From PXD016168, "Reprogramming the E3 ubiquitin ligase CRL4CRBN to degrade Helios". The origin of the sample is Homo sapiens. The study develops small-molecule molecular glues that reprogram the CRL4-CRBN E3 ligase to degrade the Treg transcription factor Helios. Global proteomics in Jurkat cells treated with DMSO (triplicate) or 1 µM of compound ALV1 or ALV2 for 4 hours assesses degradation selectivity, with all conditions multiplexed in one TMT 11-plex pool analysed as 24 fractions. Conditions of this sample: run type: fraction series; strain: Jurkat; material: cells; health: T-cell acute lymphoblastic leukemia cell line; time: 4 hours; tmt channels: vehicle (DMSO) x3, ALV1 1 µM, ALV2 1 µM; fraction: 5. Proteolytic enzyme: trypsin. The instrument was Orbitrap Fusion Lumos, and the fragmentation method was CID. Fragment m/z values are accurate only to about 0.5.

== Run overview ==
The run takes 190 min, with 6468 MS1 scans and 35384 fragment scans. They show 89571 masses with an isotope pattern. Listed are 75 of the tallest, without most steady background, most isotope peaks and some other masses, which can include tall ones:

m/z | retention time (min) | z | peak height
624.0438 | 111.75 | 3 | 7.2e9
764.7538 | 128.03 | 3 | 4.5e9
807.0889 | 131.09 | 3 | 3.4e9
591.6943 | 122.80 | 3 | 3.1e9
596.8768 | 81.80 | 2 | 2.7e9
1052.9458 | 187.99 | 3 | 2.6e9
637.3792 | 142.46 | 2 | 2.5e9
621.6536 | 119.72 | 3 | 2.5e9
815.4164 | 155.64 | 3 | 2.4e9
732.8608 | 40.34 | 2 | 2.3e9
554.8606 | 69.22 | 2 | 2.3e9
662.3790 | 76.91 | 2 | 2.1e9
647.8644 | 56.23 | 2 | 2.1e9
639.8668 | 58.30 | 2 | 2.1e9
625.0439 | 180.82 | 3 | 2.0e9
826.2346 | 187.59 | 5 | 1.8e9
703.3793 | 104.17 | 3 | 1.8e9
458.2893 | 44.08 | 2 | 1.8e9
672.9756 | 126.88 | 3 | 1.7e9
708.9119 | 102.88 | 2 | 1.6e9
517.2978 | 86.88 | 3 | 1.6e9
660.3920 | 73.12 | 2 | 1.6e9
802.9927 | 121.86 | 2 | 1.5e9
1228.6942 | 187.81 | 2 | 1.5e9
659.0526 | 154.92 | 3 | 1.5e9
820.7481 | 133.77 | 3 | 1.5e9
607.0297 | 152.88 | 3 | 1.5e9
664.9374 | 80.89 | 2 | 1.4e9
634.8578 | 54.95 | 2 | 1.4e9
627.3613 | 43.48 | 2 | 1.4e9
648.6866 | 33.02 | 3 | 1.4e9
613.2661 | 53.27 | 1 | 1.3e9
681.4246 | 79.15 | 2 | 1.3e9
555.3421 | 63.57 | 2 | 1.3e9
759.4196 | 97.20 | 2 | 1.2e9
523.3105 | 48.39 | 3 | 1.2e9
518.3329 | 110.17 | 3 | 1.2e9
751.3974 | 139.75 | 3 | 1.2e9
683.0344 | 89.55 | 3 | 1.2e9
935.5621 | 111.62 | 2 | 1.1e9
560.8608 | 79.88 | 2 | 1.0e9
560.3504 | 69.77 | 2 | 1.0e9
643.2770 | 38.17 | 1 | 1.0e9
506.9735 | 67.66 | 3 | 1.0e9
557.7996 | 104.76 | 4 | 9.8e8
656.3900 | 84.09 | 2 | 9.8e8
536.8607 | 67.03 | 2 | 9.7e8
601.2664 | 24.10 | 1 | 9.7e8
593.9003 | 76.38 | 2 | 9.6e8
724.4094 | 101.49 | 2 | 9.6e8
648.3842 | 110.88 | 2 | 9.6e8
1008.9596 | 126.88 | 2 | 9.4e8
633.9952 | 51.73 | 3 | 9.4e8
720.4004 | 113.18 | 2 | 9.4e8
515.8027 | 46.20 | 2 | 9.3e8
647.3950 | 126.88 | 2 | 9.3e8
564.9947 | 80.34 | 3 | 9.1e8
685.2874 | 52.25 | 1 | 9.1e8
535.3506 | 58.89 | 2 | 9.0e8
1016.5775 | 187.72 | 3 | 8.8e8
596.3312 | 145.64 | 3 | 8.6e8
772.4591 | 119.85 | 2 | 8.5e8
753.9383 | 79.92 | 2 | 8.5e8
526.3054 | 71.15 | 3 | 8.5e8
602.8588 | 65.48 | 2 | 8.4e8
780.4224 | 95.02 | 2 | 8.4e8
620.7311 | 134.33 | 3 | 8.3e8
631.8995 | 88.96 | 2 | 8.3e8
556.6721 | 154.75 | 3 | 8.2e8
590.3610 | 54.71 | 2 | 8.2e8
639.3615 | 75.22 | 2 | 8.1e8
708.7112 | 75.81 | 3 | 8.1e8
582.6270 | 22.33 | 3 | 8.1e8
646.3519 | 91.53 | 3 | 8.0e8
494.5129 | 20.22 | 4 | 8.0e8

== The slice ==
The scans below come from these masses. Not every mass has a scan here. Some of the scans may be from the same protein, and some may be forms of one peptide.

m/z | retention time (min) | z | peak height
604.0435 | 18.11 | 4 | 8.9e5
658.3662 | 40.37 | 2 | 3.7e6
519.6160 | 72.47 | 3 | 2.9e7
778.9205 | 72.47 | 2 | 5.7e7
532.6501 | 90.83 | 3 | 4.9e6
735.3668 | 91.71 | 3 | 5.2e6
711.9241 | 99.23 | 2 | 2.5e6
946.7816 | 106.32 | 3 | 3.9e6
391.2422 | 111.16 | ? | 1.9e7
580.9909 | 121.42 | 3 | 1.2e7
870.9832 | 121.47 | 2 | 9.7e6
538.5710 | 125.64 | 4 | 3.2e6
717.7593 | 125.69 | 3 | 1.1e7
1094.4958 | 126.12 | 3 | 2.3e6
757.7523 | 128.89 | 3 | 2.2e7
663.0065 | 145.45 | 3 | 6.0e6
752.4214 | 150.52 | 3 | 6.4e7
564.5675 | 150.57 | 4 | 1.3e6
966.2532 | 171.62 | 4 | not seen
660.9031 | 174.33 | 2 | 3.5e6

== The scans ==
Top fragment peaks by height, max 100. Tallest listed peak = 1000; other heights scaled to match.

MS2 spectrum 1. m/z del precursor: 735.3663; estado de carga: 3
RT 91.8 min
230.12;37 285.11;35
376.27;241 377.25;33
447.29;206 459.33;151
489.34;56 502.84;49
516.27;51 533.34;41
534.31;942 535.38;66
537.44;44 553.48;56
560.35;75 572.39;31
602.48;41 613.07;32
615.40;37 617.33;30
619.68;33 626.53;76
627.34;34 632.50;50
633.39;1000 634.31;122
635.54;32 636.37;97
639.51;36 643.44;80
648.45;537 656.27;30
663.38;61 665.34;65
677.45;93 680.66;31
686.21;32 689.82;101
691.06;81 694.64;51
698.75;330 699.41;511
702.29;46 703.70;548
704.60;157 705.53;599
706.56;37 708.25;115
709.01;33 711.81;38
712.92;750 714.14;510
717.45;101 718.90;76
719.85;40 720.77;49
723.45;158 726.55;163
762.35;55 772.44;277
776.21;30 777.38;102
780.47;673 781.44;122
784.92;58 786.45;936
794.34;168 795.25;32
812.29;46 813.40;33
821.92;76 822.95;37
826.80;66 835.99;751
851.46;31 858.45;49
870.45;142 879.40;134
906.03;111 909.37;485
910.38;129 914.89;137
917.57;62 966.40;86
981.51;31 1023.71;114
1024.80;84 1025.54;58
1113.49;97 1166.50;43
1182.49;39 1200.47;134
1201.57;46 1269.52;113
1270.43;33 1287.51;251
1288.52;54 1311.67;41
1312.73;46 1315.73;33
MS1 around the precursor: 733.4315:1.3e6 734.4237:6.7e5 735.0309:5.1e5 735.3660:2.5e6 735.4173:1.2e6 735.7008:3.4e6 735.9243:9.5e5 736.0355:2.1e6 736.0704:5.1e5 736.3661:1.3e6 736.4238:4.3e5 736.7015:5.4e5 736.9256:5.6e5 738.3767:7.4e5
Marked peaks: 376.27 -> y1, 447.29 -> y2, 534.31 -> y3, 633.39 -> y4, 780.47 -> y5, 917.57 -> y6, 459.33 -> y6++, 502.84 -> y7++, 648.45 -> y10++, 665.34 -> b3, 794.34 -> b4, 909.37 -> b5, 966.40 -> b6, 1113.49 -> b7, 1200.47 -> b8, 1287.51 -> b9, 712.92 -> b10++, 786.45 -> b11++, 835.99 -> b12++, 879.40 -> b13++, 516.27 -> y3-H2O, 615.40 -> y4-H2O, 1182.49 -> b8-H2O, 1269.52 -> b9-H2O, 703.70 -> b10-H2O++, 870.45 -> b13-H2O++, 777.38 -> b11-H2O++ or b4-NH3, 906.03 -> b14-H2O++ or y14-NH3++, 914.89 -> b14++ or y14++, 535.38 -> y3 iso1, 634.31 -> y4 iso1, 781.44 -> y5 iso1, 795.25 -> b4 iso1, 910.38 -> b5 iso1, 1201.57 -> b8 iso1, 1270.43 -> b9-H2O iso1, 1288.52 -> b9 iso1
Best candidate: (tmt)-FC(cam)QEN(deam)GFSSHFVSAK(tmt)
Assignment confidence: 98%
Also possible: none

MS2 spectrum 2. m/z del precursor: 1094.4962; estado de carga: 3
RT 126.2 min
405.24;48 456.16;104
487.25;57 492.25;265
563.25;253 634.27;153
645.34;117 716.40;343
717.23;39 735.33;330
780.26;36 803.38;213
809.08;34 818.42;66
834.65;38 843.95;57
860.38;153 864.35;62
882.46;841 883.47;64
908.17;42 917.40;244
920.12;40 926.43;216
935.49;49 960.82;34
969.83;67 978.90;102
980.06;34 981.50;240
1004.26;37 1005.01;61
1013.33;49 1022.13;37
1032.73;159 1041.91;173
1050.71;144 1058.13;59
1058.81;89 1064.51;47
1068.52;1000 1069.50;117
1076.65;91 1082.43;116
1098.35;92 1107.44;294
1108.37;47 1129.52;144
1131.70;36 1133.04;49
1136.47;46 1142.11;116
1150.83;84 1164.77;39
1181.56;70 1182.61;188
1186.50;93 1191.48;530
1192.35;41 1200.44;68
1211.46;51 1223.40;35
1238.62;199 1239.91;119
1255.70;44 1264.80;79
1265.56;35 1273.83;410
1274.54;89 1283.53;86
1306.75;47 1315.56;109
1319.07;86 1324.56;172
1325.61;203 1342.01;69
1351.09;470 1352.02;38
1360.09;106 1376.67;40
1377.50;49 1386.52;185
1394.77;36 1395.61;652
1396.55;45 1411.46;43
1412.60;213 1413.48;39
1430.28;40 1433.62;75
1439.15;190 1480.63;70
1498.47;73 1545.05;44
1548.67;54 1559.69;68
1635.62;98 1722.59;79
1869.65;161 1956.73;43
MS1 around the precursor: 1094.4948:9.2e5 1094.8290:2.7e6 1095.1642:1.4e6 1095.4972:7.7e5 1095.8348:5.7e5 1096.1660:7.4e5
Marked peaks: 405.24 -> y3, 492.25 -> y4, 563.25 -> y5, 634.27 -> y6, 735.33 -> y7, 882.46 -> y8, 981.50 -> y9, 1068.52 -> y10, 1181.56 -> y11, 1238.62 -> y12, 1325.61 -> y13, 1412.60 -> y14, 1559.69 -> y15, 1005.01 -> y19++, 1211.46 -> y24++, 1239.91 -> y25++, 1283.53 -> y26++, 1319.07 -> y27++, 487.25 -> b2, 645.34 -> b4, 716.40 -> b5, 803.38 -> b6, 860.38 -> b7, 917.40 -> b8, 1129.52 -> b10, 1186.50 -> b11, 1433.62 -> b13, 1548.67 -> b14, 1635.62 -> b15, 818.42 -> b15++, 1722.59 -> b16, 1869.65 -> b17, 935.49 -> b17++, 1956.73 -> b18, 978.90 -> b18++, 1107.44 -> b21++, 1150.83 -> b22++, 1200.44 -> b23++, 1273.83 -> b24++, 1324.56 -> b25++, 1360.09 -> b26++, 1395.61 -> b27++, 1439.15 -> b28++, 864.35 -> y8-H2O, 926.43 -> b17-H2O++, 1041.91 -> b20-H2O++, 1098.35 -> b21-H2O++, 1142.11 -> b22-H2O++, 1191.48 -> b23-H2O++, 1315.56 -> b25-H2O++, 1351.09 -> b26-H2O++, 1386.52 -> b27-H2O++, 1430.28 -> b28-H2O++, 1480.63 -> b29-H2O++, 883.47 -> y8 iso1, 1069.50 -> y10 iso1, 1413.48 -> y14 iso1
Best candidate: (tmt)-QEGTASGGPDGSC(cam)DSSFSSGISVFTAASTER
Assignment confidence: 98%
Also possible: none

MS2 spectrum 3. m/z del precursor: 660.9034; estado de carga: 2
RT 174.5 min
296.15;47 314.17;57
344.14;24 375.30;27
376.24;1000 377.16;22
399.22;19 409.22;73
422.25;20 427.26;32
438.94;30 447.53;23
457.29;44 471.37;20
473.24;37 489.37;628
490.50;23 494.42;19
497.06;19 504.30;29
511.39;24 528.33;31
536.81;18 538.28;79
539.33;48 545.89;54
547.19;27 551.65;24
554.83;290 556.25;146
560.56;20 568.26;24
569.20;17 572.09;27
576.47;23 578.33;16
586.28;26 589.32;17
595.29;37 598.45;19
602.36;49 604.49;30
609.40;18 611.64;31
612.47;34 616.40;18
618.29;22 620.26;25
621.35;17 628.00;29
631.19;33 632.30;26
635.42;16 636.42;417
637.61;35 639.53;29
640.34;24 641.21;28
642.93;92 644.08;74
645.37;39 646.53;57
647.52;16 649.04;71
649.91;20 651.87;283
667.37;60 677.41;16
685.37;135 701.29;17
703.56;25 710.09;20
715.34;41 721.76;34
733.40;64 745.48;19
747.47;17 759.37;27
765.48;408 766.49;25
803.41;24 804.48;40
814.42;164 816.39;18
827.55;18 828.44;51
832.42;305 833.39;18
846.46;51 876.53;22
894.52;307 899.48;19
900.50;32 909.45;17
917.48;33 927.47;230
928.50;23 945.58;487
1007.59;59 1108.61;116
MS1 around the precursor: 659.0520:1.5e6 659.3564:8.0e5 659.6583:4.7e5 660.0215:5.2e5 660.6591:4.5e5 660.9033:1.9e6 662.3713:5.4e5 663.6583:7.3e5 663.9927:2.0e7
Marked peaks: 376.24 -> y1, 489.37 -> y2, 636.42 -> y3, 765.48 -> y4, 894.52 -> y5, 1007.59 -> y6, 1108.61 -> y7, 554.83 -> y7++, 314.17 -> b3, 427.26 -> b4, 556.25 -> b5, 685.37 -> b6, 832.42 -> b7, 945.58 -> b8, 471.37 -> y2-H2O, 876.53 -> y5-H2O, 296.15 -> b3-H2O, 409.22 -> b4-H2O, 538.28 -> b5-H2O, 667.37 -> b6-H2O, 814.42 -> b7-H2O, 927.47 -> b8-H2O, 528.33 -> a5, 804.48 -> a7, 651.87 -> prec-H2O++, 377.16 -> y1 iso1, 490.50 -> y2 iso1, 637.61 -> y3 iso1, 766.49 -> y4 iso1, 833.39 -> b7 iso1, 928.50 -> b8-H2O iso1
Best candidate: LVTLEEFLK(tmt)
Assignment confidence: 99%
Also possible: none

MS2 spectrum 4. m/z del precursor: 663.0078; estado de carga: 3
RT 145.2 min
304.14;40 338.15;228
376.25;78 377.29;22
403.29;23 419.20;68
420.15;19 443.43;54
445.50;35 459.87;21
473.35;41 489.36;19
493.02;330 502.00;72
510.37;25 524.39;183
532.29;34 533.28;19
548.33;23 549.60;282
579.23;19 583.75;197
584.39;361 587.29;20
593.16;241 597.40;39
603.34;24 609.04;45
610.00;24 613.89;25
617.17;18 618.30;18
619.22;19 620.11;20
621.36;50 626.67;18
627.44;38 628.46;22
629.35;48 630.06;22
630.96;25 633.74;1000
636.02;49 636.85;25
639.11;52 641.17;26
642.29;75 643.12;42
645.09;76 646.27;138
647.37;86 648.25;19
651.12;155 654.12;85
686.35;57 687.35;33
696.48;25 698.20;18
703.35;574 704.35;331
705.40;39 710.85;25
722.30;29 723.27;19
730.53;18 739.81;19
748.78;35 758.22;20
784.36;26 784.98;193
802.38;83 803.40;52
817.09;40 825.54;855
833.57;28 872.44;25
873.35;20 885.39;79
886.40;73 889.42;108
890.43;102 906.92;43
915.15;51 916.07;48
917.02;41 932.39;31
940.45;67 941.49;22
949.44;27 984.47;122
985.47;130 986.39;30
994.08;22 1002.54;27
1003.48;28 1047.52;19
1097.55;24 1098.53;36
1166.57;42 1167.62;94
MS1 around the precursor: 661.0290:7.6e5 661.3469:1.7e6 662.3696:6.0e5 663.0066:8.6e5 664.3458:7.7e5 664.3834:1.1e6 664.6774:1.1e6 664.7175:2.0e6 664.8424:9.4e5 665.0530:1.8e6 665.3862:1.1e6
Marked peaks: 304.14 -> y2, 419.20 -> y3, 532.29 -> y4, 646.27 -> y5, 703.35 -> y6, 802.38 -> y7, 889.42 -> y8, 1002.54 -> y9, 722.30 -> b4, 885.39 -> b5, 984.47 -> b6, 1097.55 -> b7, 549.60 -> b7++, 985.47 -> y9-NH3, 1166.57 -> b8-H2O, 583.75 -> b8-H2O++, 493.02 -> b6++ or y9-H2O++, 593.16 -> b3 or b8++, 420.15 -> y3 iso1, 704.35 -> y6 iso1, 803.40 -> y7 iso1, 986.39 -> y9-NH3 iso1
Best candidate: (tmt)-AYEEYVLSVGNLDER isolated at M+1
Assignment confidence: 98%
Also possible: none

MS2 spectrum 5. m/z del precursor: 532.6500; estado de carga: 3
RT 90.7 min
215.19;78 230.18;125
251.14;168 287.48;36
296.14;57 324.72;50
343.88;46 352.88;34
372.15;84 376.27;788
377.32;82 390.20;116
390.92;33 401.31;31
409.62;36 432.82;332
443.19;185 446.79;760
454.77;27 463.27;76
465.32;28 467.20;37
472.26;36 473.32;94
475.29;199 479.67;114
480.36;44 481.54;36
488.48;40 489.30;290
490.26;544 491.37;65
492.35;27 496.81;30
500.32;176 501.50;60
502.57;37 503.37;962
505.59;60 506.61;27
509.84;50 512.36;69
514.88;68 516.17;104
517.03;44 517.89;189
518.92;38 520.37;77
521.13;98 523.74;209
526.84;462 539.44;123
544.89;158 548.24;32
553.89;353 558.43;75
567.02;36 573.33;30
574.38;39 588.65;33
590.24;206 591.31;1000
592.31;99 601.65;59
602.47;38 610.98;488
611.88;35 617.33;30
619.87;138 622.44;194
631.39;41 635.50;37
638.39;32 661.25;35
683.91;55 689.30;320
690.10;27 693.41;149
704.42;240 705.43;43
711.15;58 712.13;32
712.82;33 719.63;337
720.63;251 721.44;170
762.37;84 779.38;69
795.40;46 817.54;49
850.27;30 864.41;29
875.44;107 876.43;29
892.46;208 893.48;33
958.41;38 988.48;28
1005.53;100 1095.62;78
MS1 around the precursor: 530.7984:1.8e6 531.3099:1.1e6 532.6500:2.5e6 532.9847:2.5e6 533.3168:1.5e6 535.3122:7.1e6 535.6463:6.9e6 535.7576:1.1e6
Marked peaks: 376.27 -> y1, 490.26 -> y2, 591.31 -> y3, 704.42 -> y4, 352.88 -> y4++, 817.54 -> y5, 475.29 -> y6++, 1095.62 -> y7, 251.14 -> b2++, 779.38 -> b4, 390.20 -> b4++, 892.46 -> b5, 446.79 -> b5++, 1005.53 -> b6, 503.37 -> b6++, 553.89 -> b7++, 610.98 -> b8++, 472.26 -> y2-H2O, 573.33 -> y3-H2O, 539.44 -> y7-H2O++, 762.37 -> b4-NH3, 875.44 -> b5-NH3, 544.89 -> b7-H2O++, 473.32 -> a2, 526.84 -> prec-H2O+++, 377.32 -> y1 iso1, 491.37 -> y2 iso1, 592.31 -> y3 iso1, 705.43 -> y4 iso1, 876.43 -> b5-NH3 iso1, 893.48 -> b5 iso1
Best candidate: (tmt)-RDFMLITNK(tmt)
Assignment confidence: 99%
Also possible: none

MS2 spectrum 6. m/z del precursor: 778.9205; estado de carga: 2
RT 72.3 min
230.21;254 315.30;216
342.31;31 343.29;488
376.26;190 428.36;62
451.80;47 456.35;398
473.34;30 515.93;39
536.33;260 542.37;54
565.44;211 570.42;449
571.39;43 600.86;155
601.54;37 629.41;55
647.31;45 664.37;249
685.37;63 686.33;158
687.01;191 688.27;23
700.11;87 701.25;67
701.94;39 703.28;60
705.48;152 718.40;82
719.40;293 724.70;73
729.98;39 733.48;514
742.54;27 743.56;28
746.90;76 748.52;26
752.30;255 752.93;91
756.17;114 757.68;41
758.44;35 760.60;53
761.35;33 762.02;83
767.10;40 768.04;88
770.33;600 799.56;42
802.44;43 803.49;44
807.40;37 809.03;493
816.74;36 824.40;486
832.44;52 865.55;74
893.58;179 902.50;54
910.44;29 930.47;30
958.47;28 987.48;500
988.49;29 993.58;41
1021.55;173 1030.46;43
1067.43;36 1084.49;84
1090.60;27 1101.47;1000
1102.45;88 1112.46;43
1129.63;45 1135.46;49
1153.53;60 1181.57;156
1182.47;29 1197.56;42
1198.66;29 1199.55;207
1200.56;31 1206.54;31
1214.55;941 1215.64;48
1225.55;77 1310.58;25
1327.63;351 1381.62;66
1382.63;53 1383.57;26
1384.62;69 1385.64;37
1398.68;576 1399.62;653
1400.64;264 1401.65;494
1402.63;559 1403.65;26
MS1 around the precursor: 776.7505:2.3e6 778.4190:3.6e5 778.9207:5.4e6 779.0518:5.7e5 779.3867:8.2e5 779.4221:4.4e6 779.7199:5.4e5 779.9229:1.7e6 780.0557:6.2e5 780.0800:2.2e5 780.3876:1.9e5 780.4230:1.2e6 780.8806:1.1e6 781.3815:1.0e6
Marked peaks: 376.26 -> y1, 536.33 -> y2, 664.37 -> y3, 824.40 -> y4, 987.48 -> y5, 1101.47 -> y6, 1214.55 -> y7, 343.29 -> b1, 456.35 -> b2, 570.42 -> b3, 733.48 -> b4, 893.58 -> b5, 1021.55 -> b6, 1181.57 -> b7, 647.31 -> y3-NH3, 807.40 -> y4-NH3, 1084.49 -> y6-NH3, 1197.56 -> y7-NH3, 315.30 -> a1, 428.36 -> a2, 542.37 -> a3, 705.48 -> a4, 865.55 -> a5, 993.58 -> a6, 770.33 -> prec-H2O++, 571.39 -> b3 iso1, 988.49 -> y5 iso1, 1102.45 -> y6 iso1, 1182.47 -> b7 iso1, 1198.66 -> y7-NH3 iso1, 1215.64 -> y7 iso1
Best candidate: (tmt)-LLNYC(cam)QC(cam)K(tmt)
Assignment confidence: 99%
Also possible: none

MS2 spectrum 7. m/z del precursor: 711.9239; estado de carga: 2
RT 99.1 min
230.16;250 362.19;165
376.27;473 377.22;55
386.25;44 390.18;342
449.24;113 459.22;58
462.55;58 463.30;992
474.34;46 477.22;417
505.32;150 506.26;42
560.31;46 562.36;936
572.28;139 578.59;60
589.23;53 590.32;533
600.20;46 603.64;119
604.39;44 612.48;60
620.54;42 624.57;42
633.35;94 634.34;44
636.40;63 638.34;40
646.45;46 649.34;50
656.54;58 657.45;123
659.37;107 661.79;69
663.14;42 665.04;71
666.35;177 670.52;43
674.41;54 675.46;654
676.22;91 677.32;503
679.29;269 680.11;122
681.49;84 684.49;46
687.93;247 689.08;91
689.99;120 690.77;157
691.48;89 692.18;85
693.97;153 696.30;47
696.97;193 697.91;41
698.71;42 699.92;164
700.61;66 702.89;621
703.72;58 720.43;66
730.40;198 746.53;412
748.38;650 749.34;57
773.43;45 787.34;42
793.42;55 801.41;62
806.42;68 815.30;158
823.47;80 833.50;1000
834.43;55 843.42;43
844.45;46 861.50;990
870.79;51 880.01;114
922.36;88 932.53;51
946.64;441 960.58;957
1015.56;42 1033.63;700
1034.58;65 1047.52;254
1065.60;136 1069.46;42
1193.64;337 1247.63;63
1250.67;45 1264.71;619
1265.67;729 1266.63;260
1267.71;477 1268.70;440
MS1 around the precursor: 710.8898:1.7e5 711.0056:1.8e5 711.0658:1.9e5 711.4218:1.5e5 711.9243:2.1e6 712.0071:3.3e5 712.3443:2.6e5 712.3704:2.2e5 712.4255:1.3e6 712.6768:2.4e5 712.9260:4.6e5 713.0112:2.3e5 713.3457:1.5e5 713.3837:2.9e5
Marked peaks: 376.27 -> y1, 463.30 -> y2, 675.46 -> y4, 746.53 -> y5, 833.50 -> y6, 946.64 -> y7, 1033.63 -> y8, 390.18 -> b1, 477.22 -> b2, 590.32 -> b3, 677.32 -> b4, 748.38 -> b5, 861.50 -> b6, 960.58 -> b7, 1047.52 -> b8, 657.45 -> y4-H2O, 1015.56 -> y8-H2O, 459.22 -> b2-H2O, 572.28 -> b3-H2O, 659.37 -> b4-H2O, 730.40 -> b5-H2O, 843.42 -> b6-H2O, 362.19 -> a1, 449.24 -> a2, 649.34 -> a4, 932.53 -> a7, 562.36 -> y3 or a3, 702.89 -> prec-H2O++, 377.22 -> y1 iso1, 749.34 -> b5 iso1, 834.43 -> y6 iso1, 1034.58 -> y8 iso1
Best candidate: (tmt)-C(cam)SLSALVSK(tmt)
Assignment confidence: 99%
Also possible: none

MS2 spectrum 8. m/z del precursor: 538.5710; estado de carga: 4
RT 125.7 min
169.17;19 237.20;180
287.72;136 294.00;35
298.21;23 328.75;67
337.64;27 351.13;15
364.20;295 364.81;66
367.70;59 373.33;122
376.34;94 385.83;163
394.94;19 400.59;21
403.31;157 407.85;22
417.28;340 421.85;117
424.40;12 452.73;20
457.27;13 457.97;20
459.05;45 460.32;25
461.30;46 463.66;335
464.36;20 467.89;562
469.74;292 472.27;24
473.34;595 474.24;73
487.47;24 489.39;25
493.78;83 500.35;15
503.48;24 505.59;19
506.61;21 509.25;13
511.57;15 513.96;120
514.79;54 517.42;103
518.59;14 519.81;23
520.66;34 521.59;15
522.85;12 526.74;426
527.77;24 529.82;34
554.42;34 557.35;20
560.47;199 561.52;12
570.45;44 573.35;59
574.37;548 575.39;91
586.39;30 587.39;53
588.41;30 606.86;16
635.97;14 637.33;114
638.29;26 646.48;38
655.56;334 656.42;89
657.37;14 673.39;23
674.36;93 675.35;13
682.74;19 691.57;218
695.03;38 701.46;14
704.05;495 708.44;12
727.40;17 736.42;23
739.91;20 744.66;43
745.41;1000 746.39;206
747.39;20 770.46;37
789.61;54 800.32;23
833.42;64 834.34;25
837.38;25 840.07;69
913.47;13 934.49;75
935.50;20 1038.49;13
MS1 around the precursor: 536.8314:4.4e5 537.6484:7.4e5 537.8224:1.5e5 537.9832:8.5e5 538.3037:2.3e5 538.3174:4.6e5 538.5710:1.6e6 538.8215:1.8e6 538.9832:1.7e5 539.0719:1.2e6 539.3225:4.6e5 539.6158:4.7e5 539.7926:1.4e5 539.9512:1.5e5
Marked peaks: 376.34 -> y1, 473.34 -> y2, 237.20 -> y2++, 574.37 -> y3, 673.39 -> y4, 770.46 -> y5, 385.83 -> y5++, 655.56 -> y10++, 704.05 -> y11++, 460.32 -> b2, 573.35 -> b3, 674.36 -> b4, 745.41 -> b5, 373.33 -> b5++, 421.85 -> b6++, 519.81 -> b8++, 570.45 -> b9++, 691.57 -> b11++, 840.07 -> b14++, 474.24 -> y2 iso1, 575.39 -> y3 iso1, 675.35 -> b4 iso1, 746.39 -> b5 iso1
Best candidate: (tmt)-MVITAPPVTNQPVTPK(tmt)
Assignment confidence: 99%
Also possible: none

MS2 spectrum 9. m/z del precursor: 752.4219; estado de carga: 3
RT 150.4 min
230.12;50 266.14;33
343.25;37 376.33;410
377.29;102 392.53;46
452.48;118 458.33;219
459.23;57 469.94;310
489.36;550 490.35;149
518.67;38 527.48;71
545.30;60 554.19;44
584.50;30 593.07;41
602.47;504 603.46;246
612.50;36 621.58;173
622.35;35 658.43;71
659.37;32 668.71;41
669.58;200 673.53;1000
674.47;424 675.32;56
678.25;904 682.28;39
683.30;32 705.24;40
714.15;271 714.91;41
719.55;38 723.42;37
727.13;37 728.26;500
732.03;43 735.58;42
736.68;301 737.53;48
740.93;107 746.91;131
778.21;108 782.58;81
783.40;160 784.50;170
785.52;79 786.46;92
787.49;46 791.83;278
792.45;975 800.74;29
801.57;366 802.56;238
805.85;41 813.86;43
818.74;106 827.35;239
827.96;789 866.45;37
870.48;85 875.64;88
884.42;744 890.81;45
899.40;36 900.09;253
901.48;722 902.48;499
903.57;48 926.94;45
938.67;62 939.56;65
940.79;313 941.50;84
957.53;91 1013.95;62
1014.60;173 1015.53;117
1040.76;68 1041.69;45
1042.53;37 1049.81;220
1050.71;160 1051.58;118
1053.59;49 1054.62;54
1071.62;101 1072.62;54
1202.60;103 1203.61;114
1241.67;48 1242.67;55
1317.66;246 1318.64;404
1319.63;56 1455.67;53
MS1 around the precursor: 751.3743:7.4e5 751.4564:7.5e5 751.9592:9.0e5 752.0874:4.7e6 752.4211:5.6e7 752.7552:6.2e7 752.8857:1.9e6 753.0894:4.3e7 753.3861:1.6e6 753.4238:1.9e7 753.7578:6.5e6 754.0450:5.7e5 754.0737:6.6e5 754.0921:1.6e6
Marked peaks: 376.33 -> y1, 489.36 -> y2, 602.47 -> y3, 673.53 -> y4, 801.57 -> y5, 938.67 -> y6, 469.94 -> y6++, 1241.67 -> y9, 621.58 -> y9++, 678.25 -> y10++, 452.48 -> y10+++, 735.58 -> y11++, 343.25 -> b1, 458.33 -> b2, 545.30 -> b3, 658.43 -> b4, 786.46 -> b5, 901.48 -> b6, 1014.60 -> b7, 1071.62 -> b8, 1202.60 -> b9, 1317.66 -> b10, 728.26 -> b11++, 791.83 -> b12++, 827.35 -> b13++, 884.42 -> b14++, 940.79 -> b15++, 784.50 -> y5-NH3, 1054.62 -> b8-NH3, 377.29 -> y1 iso1, 459.23 -> b2 iso1, 490.35 -> y2 iso1, 603.46 -> y3 iso1, 674.47 -> y4 iso1, 785.52 -> y5-NH3 iso1, 787.49 -> b5 iso1, 802.56 -> y5 iso1, 902.48 -> b6 iso1, 1015.53 -> b7 iso1, 1072.62 -> b8 iso1
Best candidate: (tmt)-LDSLQDIGMDHQALLK(tmt)
Assignment confidence: 99%
Also possible: none

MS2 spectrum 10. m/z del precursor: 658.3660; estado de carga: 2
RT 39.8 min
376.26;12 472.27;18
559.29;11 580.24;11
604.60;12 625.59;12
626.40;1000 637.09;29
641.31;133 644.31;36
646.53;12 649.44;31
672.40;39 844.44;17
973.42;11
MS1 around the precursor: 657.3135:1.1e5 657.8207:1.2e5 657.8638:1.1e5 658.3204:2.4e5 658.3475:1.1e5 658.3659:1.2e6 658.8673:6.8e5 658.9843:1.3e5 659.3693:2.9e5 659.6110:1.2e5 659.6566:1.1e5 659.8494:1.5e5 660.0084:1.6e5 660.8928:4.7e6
Marked peaks: 644.31 -> y5, 472.27 -> b2, 559.29 -> b3, 672.40 -> b4, 649.44 -> prec-H2O++
Best candidate: (tmt)-LESLPPQM(ox)R
Assignment confidence: 90%
Also possible: none

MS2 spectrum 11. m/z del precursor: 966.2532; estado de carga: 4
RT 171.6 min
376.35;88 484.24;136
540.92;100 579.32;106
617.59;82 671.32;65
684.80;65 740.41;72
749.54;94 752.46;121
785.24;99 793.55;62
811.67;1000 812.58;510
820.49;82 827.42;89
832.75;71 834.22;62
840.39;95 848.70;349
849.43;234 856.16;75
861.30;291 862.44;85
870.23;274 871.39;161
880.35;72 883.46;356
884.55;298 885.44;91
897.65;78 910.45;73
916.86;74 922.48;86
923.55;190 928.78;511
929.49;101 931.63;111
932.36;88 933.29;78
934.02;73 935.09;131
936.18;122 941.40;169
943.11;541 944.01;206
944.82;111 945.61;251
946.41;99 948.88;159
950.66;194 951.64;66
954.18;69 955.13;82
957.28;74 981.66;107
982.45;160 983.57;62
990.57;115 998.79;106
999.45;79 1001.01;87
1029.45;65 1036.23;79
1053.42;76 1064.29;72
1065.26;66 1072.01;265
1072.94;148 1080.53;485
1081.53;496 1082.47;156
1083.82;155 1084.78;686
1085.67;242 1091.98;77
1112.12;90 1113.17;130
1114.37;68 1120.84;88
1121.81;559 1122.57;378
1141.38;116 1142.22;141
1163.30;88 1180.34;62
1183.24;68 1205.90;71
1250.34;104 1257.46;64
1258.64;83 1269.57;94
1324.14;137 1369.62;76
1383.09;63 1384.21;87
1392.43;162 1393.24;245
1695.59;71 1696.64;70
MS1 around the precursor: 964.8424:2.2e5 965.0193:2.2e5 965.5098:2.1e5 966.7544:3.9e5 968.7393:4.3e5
Marked peaks: 376.35 -> y1, 671.32 -> y4, 883.46 -> y6, 982.45 -> y7, 1081.53 -> y8, 1269.57 -> y10, 811.67 -> y14++, 1141.38 -> y20++, 1205.90 -> y21++, 579.32 -> b3, 870.23 -> b5, 484.24 -> b6++, 1080.53 -> b7, 540.92 -> b7++, 1695.59 -> b13, 848.70 -> b13++, 1072.01 -> b17++, 1112.12 -> b18-H2O++, 871.39 -> b5 iso1, 983.57 -> y7 iso1, 1082.47 -> y8 iso1, 1696.64 -> b13 iso1
Best candidate: (tmt)-PHDYQPLPGMSENPSVYVPGVVSTVVPDSAHK(tmt)
Assignment confidence: 99%
Also possible: none

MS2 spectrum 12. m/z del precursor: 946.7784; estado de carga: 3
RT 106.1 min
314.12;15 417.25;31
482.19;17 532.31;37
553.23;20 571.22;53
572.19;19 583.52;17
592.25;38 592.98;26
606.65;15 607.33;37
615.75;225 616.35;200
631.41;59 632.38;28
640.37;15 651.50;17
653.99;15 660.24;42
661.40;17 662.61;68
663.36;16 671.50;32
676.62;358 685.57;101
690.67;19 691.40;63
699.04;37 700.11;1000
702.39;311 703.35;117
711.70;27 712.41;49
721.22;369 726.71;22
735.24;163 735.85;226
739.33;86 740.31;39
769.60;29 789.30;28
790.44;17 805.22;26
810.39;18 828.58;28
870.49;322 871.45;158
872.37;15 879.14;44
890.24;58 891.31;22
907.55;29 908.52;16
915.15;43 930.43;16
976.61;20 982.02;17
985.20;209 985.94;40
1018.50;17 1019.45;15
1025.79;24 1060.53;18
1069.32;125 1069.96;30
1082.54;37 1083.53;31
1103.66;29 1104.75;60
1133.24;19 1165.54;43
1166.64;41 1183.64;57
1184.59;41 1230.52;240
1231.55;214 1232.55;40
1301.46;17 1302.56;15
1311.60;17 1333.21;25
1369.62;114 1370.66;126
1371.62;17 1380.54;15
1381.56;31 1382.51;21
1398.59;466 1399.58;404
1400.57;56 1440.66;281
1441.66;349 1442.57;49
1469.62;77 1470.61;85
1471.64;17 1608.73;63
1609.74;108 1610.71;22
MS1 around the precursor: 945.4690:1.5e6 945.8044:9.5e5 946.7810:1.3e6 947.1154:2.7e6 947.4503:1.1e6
Marked peaks: 532.31 -> y4, 660.24 -> y5, 789.30 -> y6, 890.24 -> y7, 1230.52 -> y10, 615.75 -> y10++, 1398.59 -> y12, 700.11 -> y12++, 1469.62 -> y13, 735.24 -> y13++, 828.58 -> y14++, 985.20 -> y17++, 1069.32 -> y19++, 631.41 -> b3, 702.39 -> b4, 870.49 -> b6, 1082.54 -> b8, 1183.64 -> b9, 1369.62 -> b10, 685.57 -> b10++, 1440.66 -> b11, 721.22 -> b11++, 769.60 -> b12++, 1608.73 -> b13, 1381.56 -> y12-NH3, 1165.54 -> b9-H2O, 632.38 -> b3 iso1, 661.40 -> y5 iso1, 703.35 -> b4 iso1, 790.44 -> y6 iso1, 871.45 -> b6 iso1, 891.31 -> y7 iso1, 1083.53 -> b8 iso1, 1184.59 -> b9 iso1, 1231.55 -> y10 iso1, 1382.51 -> y12-NH3 iso1, 1399.58 -> y12 iso1, 1470.61 -> y13 iso1
Best candidate: (tmt)-NTWAPAPDTWAPAPDQTEQDQNR
Assignment confidence: 99%
Also possible: none

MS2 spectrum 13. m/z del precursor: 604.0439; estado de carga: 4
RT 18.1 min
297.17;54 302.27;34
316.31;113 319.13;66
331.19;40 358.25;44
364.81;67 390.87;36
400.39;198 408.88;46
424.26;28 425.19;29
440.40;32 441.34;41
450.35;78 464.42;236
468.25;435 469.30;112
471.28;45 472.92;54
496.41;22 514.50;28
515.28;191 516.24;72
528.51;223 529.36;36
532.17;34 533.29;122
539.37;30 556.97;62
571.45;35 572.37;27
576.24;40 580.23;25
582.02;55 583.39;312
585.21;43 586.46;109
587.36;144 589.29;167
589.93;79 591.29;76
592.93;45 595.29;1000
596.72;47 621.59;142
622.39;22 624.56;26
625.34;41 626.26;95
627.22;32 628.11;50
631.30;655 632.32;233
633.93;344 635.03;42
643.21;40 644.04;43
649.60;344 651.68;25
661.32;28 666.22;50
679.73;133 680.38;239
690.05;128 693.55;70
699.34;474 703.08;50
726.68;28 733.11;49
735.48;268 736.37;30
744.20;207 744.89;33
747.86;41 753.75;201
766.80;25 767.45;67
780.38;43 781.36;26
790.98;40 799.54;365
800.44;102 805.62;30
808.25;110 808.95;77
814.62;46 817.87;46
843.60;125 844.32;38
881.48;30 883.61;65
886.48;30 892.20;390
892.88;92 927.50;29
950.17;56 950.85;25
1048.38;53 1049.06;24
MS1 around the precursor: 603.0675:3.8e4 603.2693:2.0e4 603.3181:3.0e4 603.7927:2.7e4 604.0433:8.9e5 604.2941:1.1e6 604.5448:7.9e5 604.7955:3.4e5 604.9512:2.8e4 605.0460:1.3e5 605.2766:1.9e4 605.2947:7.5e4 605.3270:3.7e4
Marked peaks: 319.13 -> y2, 515.28 -> y4, 780.38 -> y6, 881.48 -> y7, 679.73 -> y11++, 744.20 -> y12++, 843.60 -> y14++, 892.20 -> y15++, 595.29 -> y15+++, 649.60 -> y16+++, 331.19 -> b1, 468.25 -> b2, 631.30 -> b3, 316.31 -> b3++, 799.54 -> b5, 400.39 -> b5++, 927.50 -> b6, 464.42 -> b6++, 528.51 -> b7++, 621.59 -> b9++, 633.93 -> b14+++, 699.34 -> b16+++, 753.75 -> b17+++, 626.26 -> y5-NH3, 808.25 -> y13++ or b12-H2O++, 469.30 -> b2 iso1, 516.24 -> y4 iso1, 627.22 -> y5-NH3 iso1, 632.32 -> b3 iso1, 800.44 -> b5 iso1
Best candidate: (tmt)-THYPAQQGEYQTHQPVYH
Assignment confidence: 99%
Also possible: none

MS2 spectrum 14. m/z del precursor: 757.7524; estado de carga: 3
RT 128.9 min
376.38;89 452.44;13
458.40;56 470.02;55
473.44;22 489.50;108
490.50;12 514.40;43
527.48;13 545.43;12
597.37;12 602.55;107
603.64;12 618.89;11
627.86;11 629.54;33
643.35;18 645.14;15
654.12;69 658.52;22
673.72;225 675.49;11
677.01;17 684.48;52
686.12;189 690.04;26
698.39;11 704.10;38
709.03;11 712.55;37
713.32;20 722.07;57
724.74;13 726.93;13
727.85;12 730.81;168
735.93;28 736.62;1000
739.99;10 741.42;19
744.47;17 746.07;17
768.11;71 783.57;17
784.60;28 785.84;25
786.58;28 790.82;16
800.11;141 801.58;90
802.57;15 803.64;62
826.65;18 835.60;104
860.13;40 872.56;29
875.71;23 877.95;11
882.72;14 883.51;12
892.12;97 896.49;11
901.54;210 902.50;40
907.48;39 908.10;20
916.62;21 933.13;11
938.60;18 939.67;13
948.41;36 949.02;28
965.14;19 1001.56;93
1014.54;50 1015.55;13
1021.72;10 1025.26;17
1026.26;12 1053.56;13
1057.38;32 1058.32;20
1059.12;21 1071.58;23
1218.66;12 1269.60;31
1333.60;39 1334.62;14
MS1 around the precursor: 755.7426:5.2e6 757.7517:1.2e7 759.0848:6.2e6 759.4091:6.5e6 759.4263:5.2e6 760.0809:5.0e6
Compared with scan 9, the neutral mass is about 15.99 Da heavier. Recurring here: scan 9's b7, b8, y1, y2, y3, y4, y5 and y6++. Moved by the same mass, divided by the ion's charge: that scan's b10 to 1333.60, b11++ to 735.93, b12++ to 800.11, b13++ to 835.60, b14++ to 892.12.
Marked peaks: 376.38 -> y1, 489.50 -> y2, 602.55 -> y3, 673.72 -> y4, 801.58 -> y5, 470.02 -> y6++, 629.54 -> y9++, 686.12 -> y10++, 907.48 -> y14++, 458.40 -> b2, 658.52 -> b4, 786.58 -> b5, 901.54 -> b6, 1014.54 -> b7, 1071.58 -> b8, 1333.60 -> b10, 735.93 -> b11++, 800.11 -> b12++, 835.60 -> b13++, 892.12 -> b14++, 784.60 -> y5-NH3, 490.50 -> y2 iso1, 603.64 -> y3 iso1, 802.57 -> y5 iso1, 902.50 -> b6 iso1, 1015.55 -> b7 iso1, 1334.62 -> b10 iso1
Best candidate: (tmt)-LDSLQDIGM(ox)DHQALLK(tmt)
Assignment confidence: 99%
Also possible: none

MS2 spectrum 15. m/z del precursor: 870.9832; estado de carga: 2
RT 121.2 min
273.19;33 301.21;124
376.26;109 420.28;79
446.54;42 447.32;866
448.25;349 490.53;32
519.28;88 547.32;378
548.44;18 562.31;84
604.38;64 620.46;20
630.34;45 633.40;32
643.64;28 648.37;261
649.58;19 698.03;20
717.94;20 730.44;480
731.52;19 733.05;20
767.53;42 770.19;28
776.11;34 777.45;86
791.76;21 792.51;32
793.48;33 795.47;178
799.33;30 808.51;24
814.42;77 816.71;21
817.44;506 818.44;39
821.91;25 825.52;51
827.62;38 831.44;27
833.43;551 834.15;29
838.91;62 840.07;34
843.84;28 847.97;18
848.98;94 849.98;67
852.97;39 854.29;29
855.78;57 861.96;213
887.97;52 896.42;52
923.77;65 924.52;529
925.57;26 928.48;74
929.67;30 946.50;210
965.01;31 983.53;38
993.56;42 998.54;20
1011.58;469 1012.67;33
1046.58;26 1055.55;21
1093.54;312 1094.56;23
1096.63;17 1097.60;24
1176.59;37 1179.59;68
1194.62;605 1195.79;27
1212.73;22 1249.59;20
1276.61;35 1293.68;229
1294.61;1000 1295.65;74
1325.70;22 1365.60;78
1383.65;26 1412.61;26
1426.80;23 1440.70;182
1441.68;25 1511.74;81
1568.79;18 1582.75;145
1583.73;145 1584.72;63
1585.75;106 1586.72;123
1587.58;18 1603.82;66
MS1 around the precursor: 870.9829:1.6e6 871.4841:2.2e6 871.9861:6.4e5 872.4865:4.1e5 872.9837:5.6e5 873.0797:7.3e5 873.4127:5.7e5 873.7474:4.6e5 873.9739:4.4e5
Marked peaks: 376.26 -> y1, 447.32 -> y2, 562.31 -> y3, 633.40 -> y4, 730.44 -> y5, 817.44 -> y6, 946.50 -> y7, 1093.54 -> y8, 1194.62 -> y9, 1293.68 -> y10, 1440.70 -> y11, 301.21 -> b1, 547.32 -> b3, 648.37 -> b4, 795.47 -> b5, 924.52 -> b6, 1011.58 -> b7, 1179.59 -> b9, 1294.61 -> b10, 1365.60 -> b11, 928.48 -> y7-H2O, 1176.59 -> y9-H2O, 630.34 -> b4-H2O, 777.45 -> b5-H2O, 993.56 -> b7-H2O, 273.19 -> a1, 420.28 -> a2, 519.28 -> a3, 620.46 -> a4, 767.53 -> a5, 983.53 -> a7, 861.96 -> prec-H2O++, 548.44 -> b3 iso1, 731.52 -> y5 iso1, 818.44 -> y6 iso1, 925.57 -> b6 iso1, 929.67 -> y7-H2O iso1, 1012.67 -> b7 iso1, 1094.56 -> y8 iso1, 1195.79 -> y9 iso1, 1295.65 -> b10 iso1, 1441.68 -> y11 iso1
Best candidate: (tmt)-AFVTFESPADAK(tmt)
Assignment confidence: 99%
Also possible: none

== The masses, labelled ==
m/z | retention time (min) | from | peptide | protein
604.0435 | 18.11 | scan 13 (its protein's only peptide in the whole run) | (tmt)-THYPAQQGEYQTHQPVYH | BAG3 (rests on one peptide)
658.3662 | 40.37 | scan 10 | (tmt)-LESLPPQM(ox)R | FLII
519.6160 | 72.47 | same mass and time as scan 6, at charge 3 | (tmt)-LLNYC(cam)QC(cam)K(tmt) | AIP
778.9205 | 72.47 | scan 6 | (tmt)-LLNYC(cam)QC(cam)K(tmt) | AIP
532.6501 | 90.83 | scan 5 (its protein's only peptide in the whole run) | (tmt)-RDFMLITNK(tmt) | CHURC1 (rests on one peptide)
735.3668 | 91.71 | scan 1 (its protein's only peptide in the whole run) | (tmt)-FC(cam)QEN(deam)GFSSHFVSAK(tmt) | RAB28 (rests on one peptide)
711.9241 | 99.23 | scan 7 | (tmt)-C(cam)SLSALVSK(tmt) | TEX2
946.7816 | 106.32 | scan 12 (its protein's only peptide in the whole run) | (tmt)-NTWAPAPDTWAPAPDQTEQDQNR | ILRUN (rests on one peptide)
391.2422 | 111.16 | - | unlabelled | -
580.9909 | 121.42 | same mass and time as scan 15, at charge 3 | (tmt)-AFVTFESPADAK(tmt) | RBMX (or a close relative)
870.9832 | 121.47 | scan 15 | (tmt)-AFVTFESPADAK(tmt) | RBMX (or a close relative)
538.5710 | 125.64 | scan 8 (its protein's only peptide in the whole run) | (tmt)-MVITAPPVTNQPVTPK(tmt) | TAF8 (rests on one peptide)
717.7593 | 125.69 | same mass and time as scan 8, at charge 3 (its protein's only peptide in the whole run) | (tmt)-MVITAPPVTNQPVTPK(tmt) | TAF8 (rests on one peptide)
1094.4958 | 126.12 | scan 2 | (tmt)-QEGTASGGPDGSC(cam)DSSFSSGISVFTAASTER | VAC14
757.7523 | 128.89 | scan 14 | (tmt)-LDSLQDIGM(ox)DHQALLK(tmt) | NUCB2
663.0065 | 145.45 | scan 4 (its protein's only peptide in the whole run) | (tmt)-AYEEYVLSVGNLDER isolated at M+1 | RBL2 (rests on one peptide)
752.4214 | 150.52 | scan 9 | (tmt)-LDSLQDIGMDHQALLK(tmt) | NUCB2
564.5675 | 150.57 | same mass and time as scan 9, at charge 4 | (tmt)-LDSLQDIGMDHQALLK(tmt) | NUCB2
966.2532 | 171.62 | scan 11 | (tmt)-PHDYQPLPGMSENPSVYVPGVVSTVVPDSAHK(tmt) | U2AF2
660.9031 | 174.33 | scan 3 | LVTLEEFLK(tmt) | NUCB2

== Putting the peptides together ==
- Scans 3, 9 and 14: 2 peptides of Nucleobindin-2 (NUCB2, P80303). These scans cover residues 122-137 and 312-320 of its 420 residues.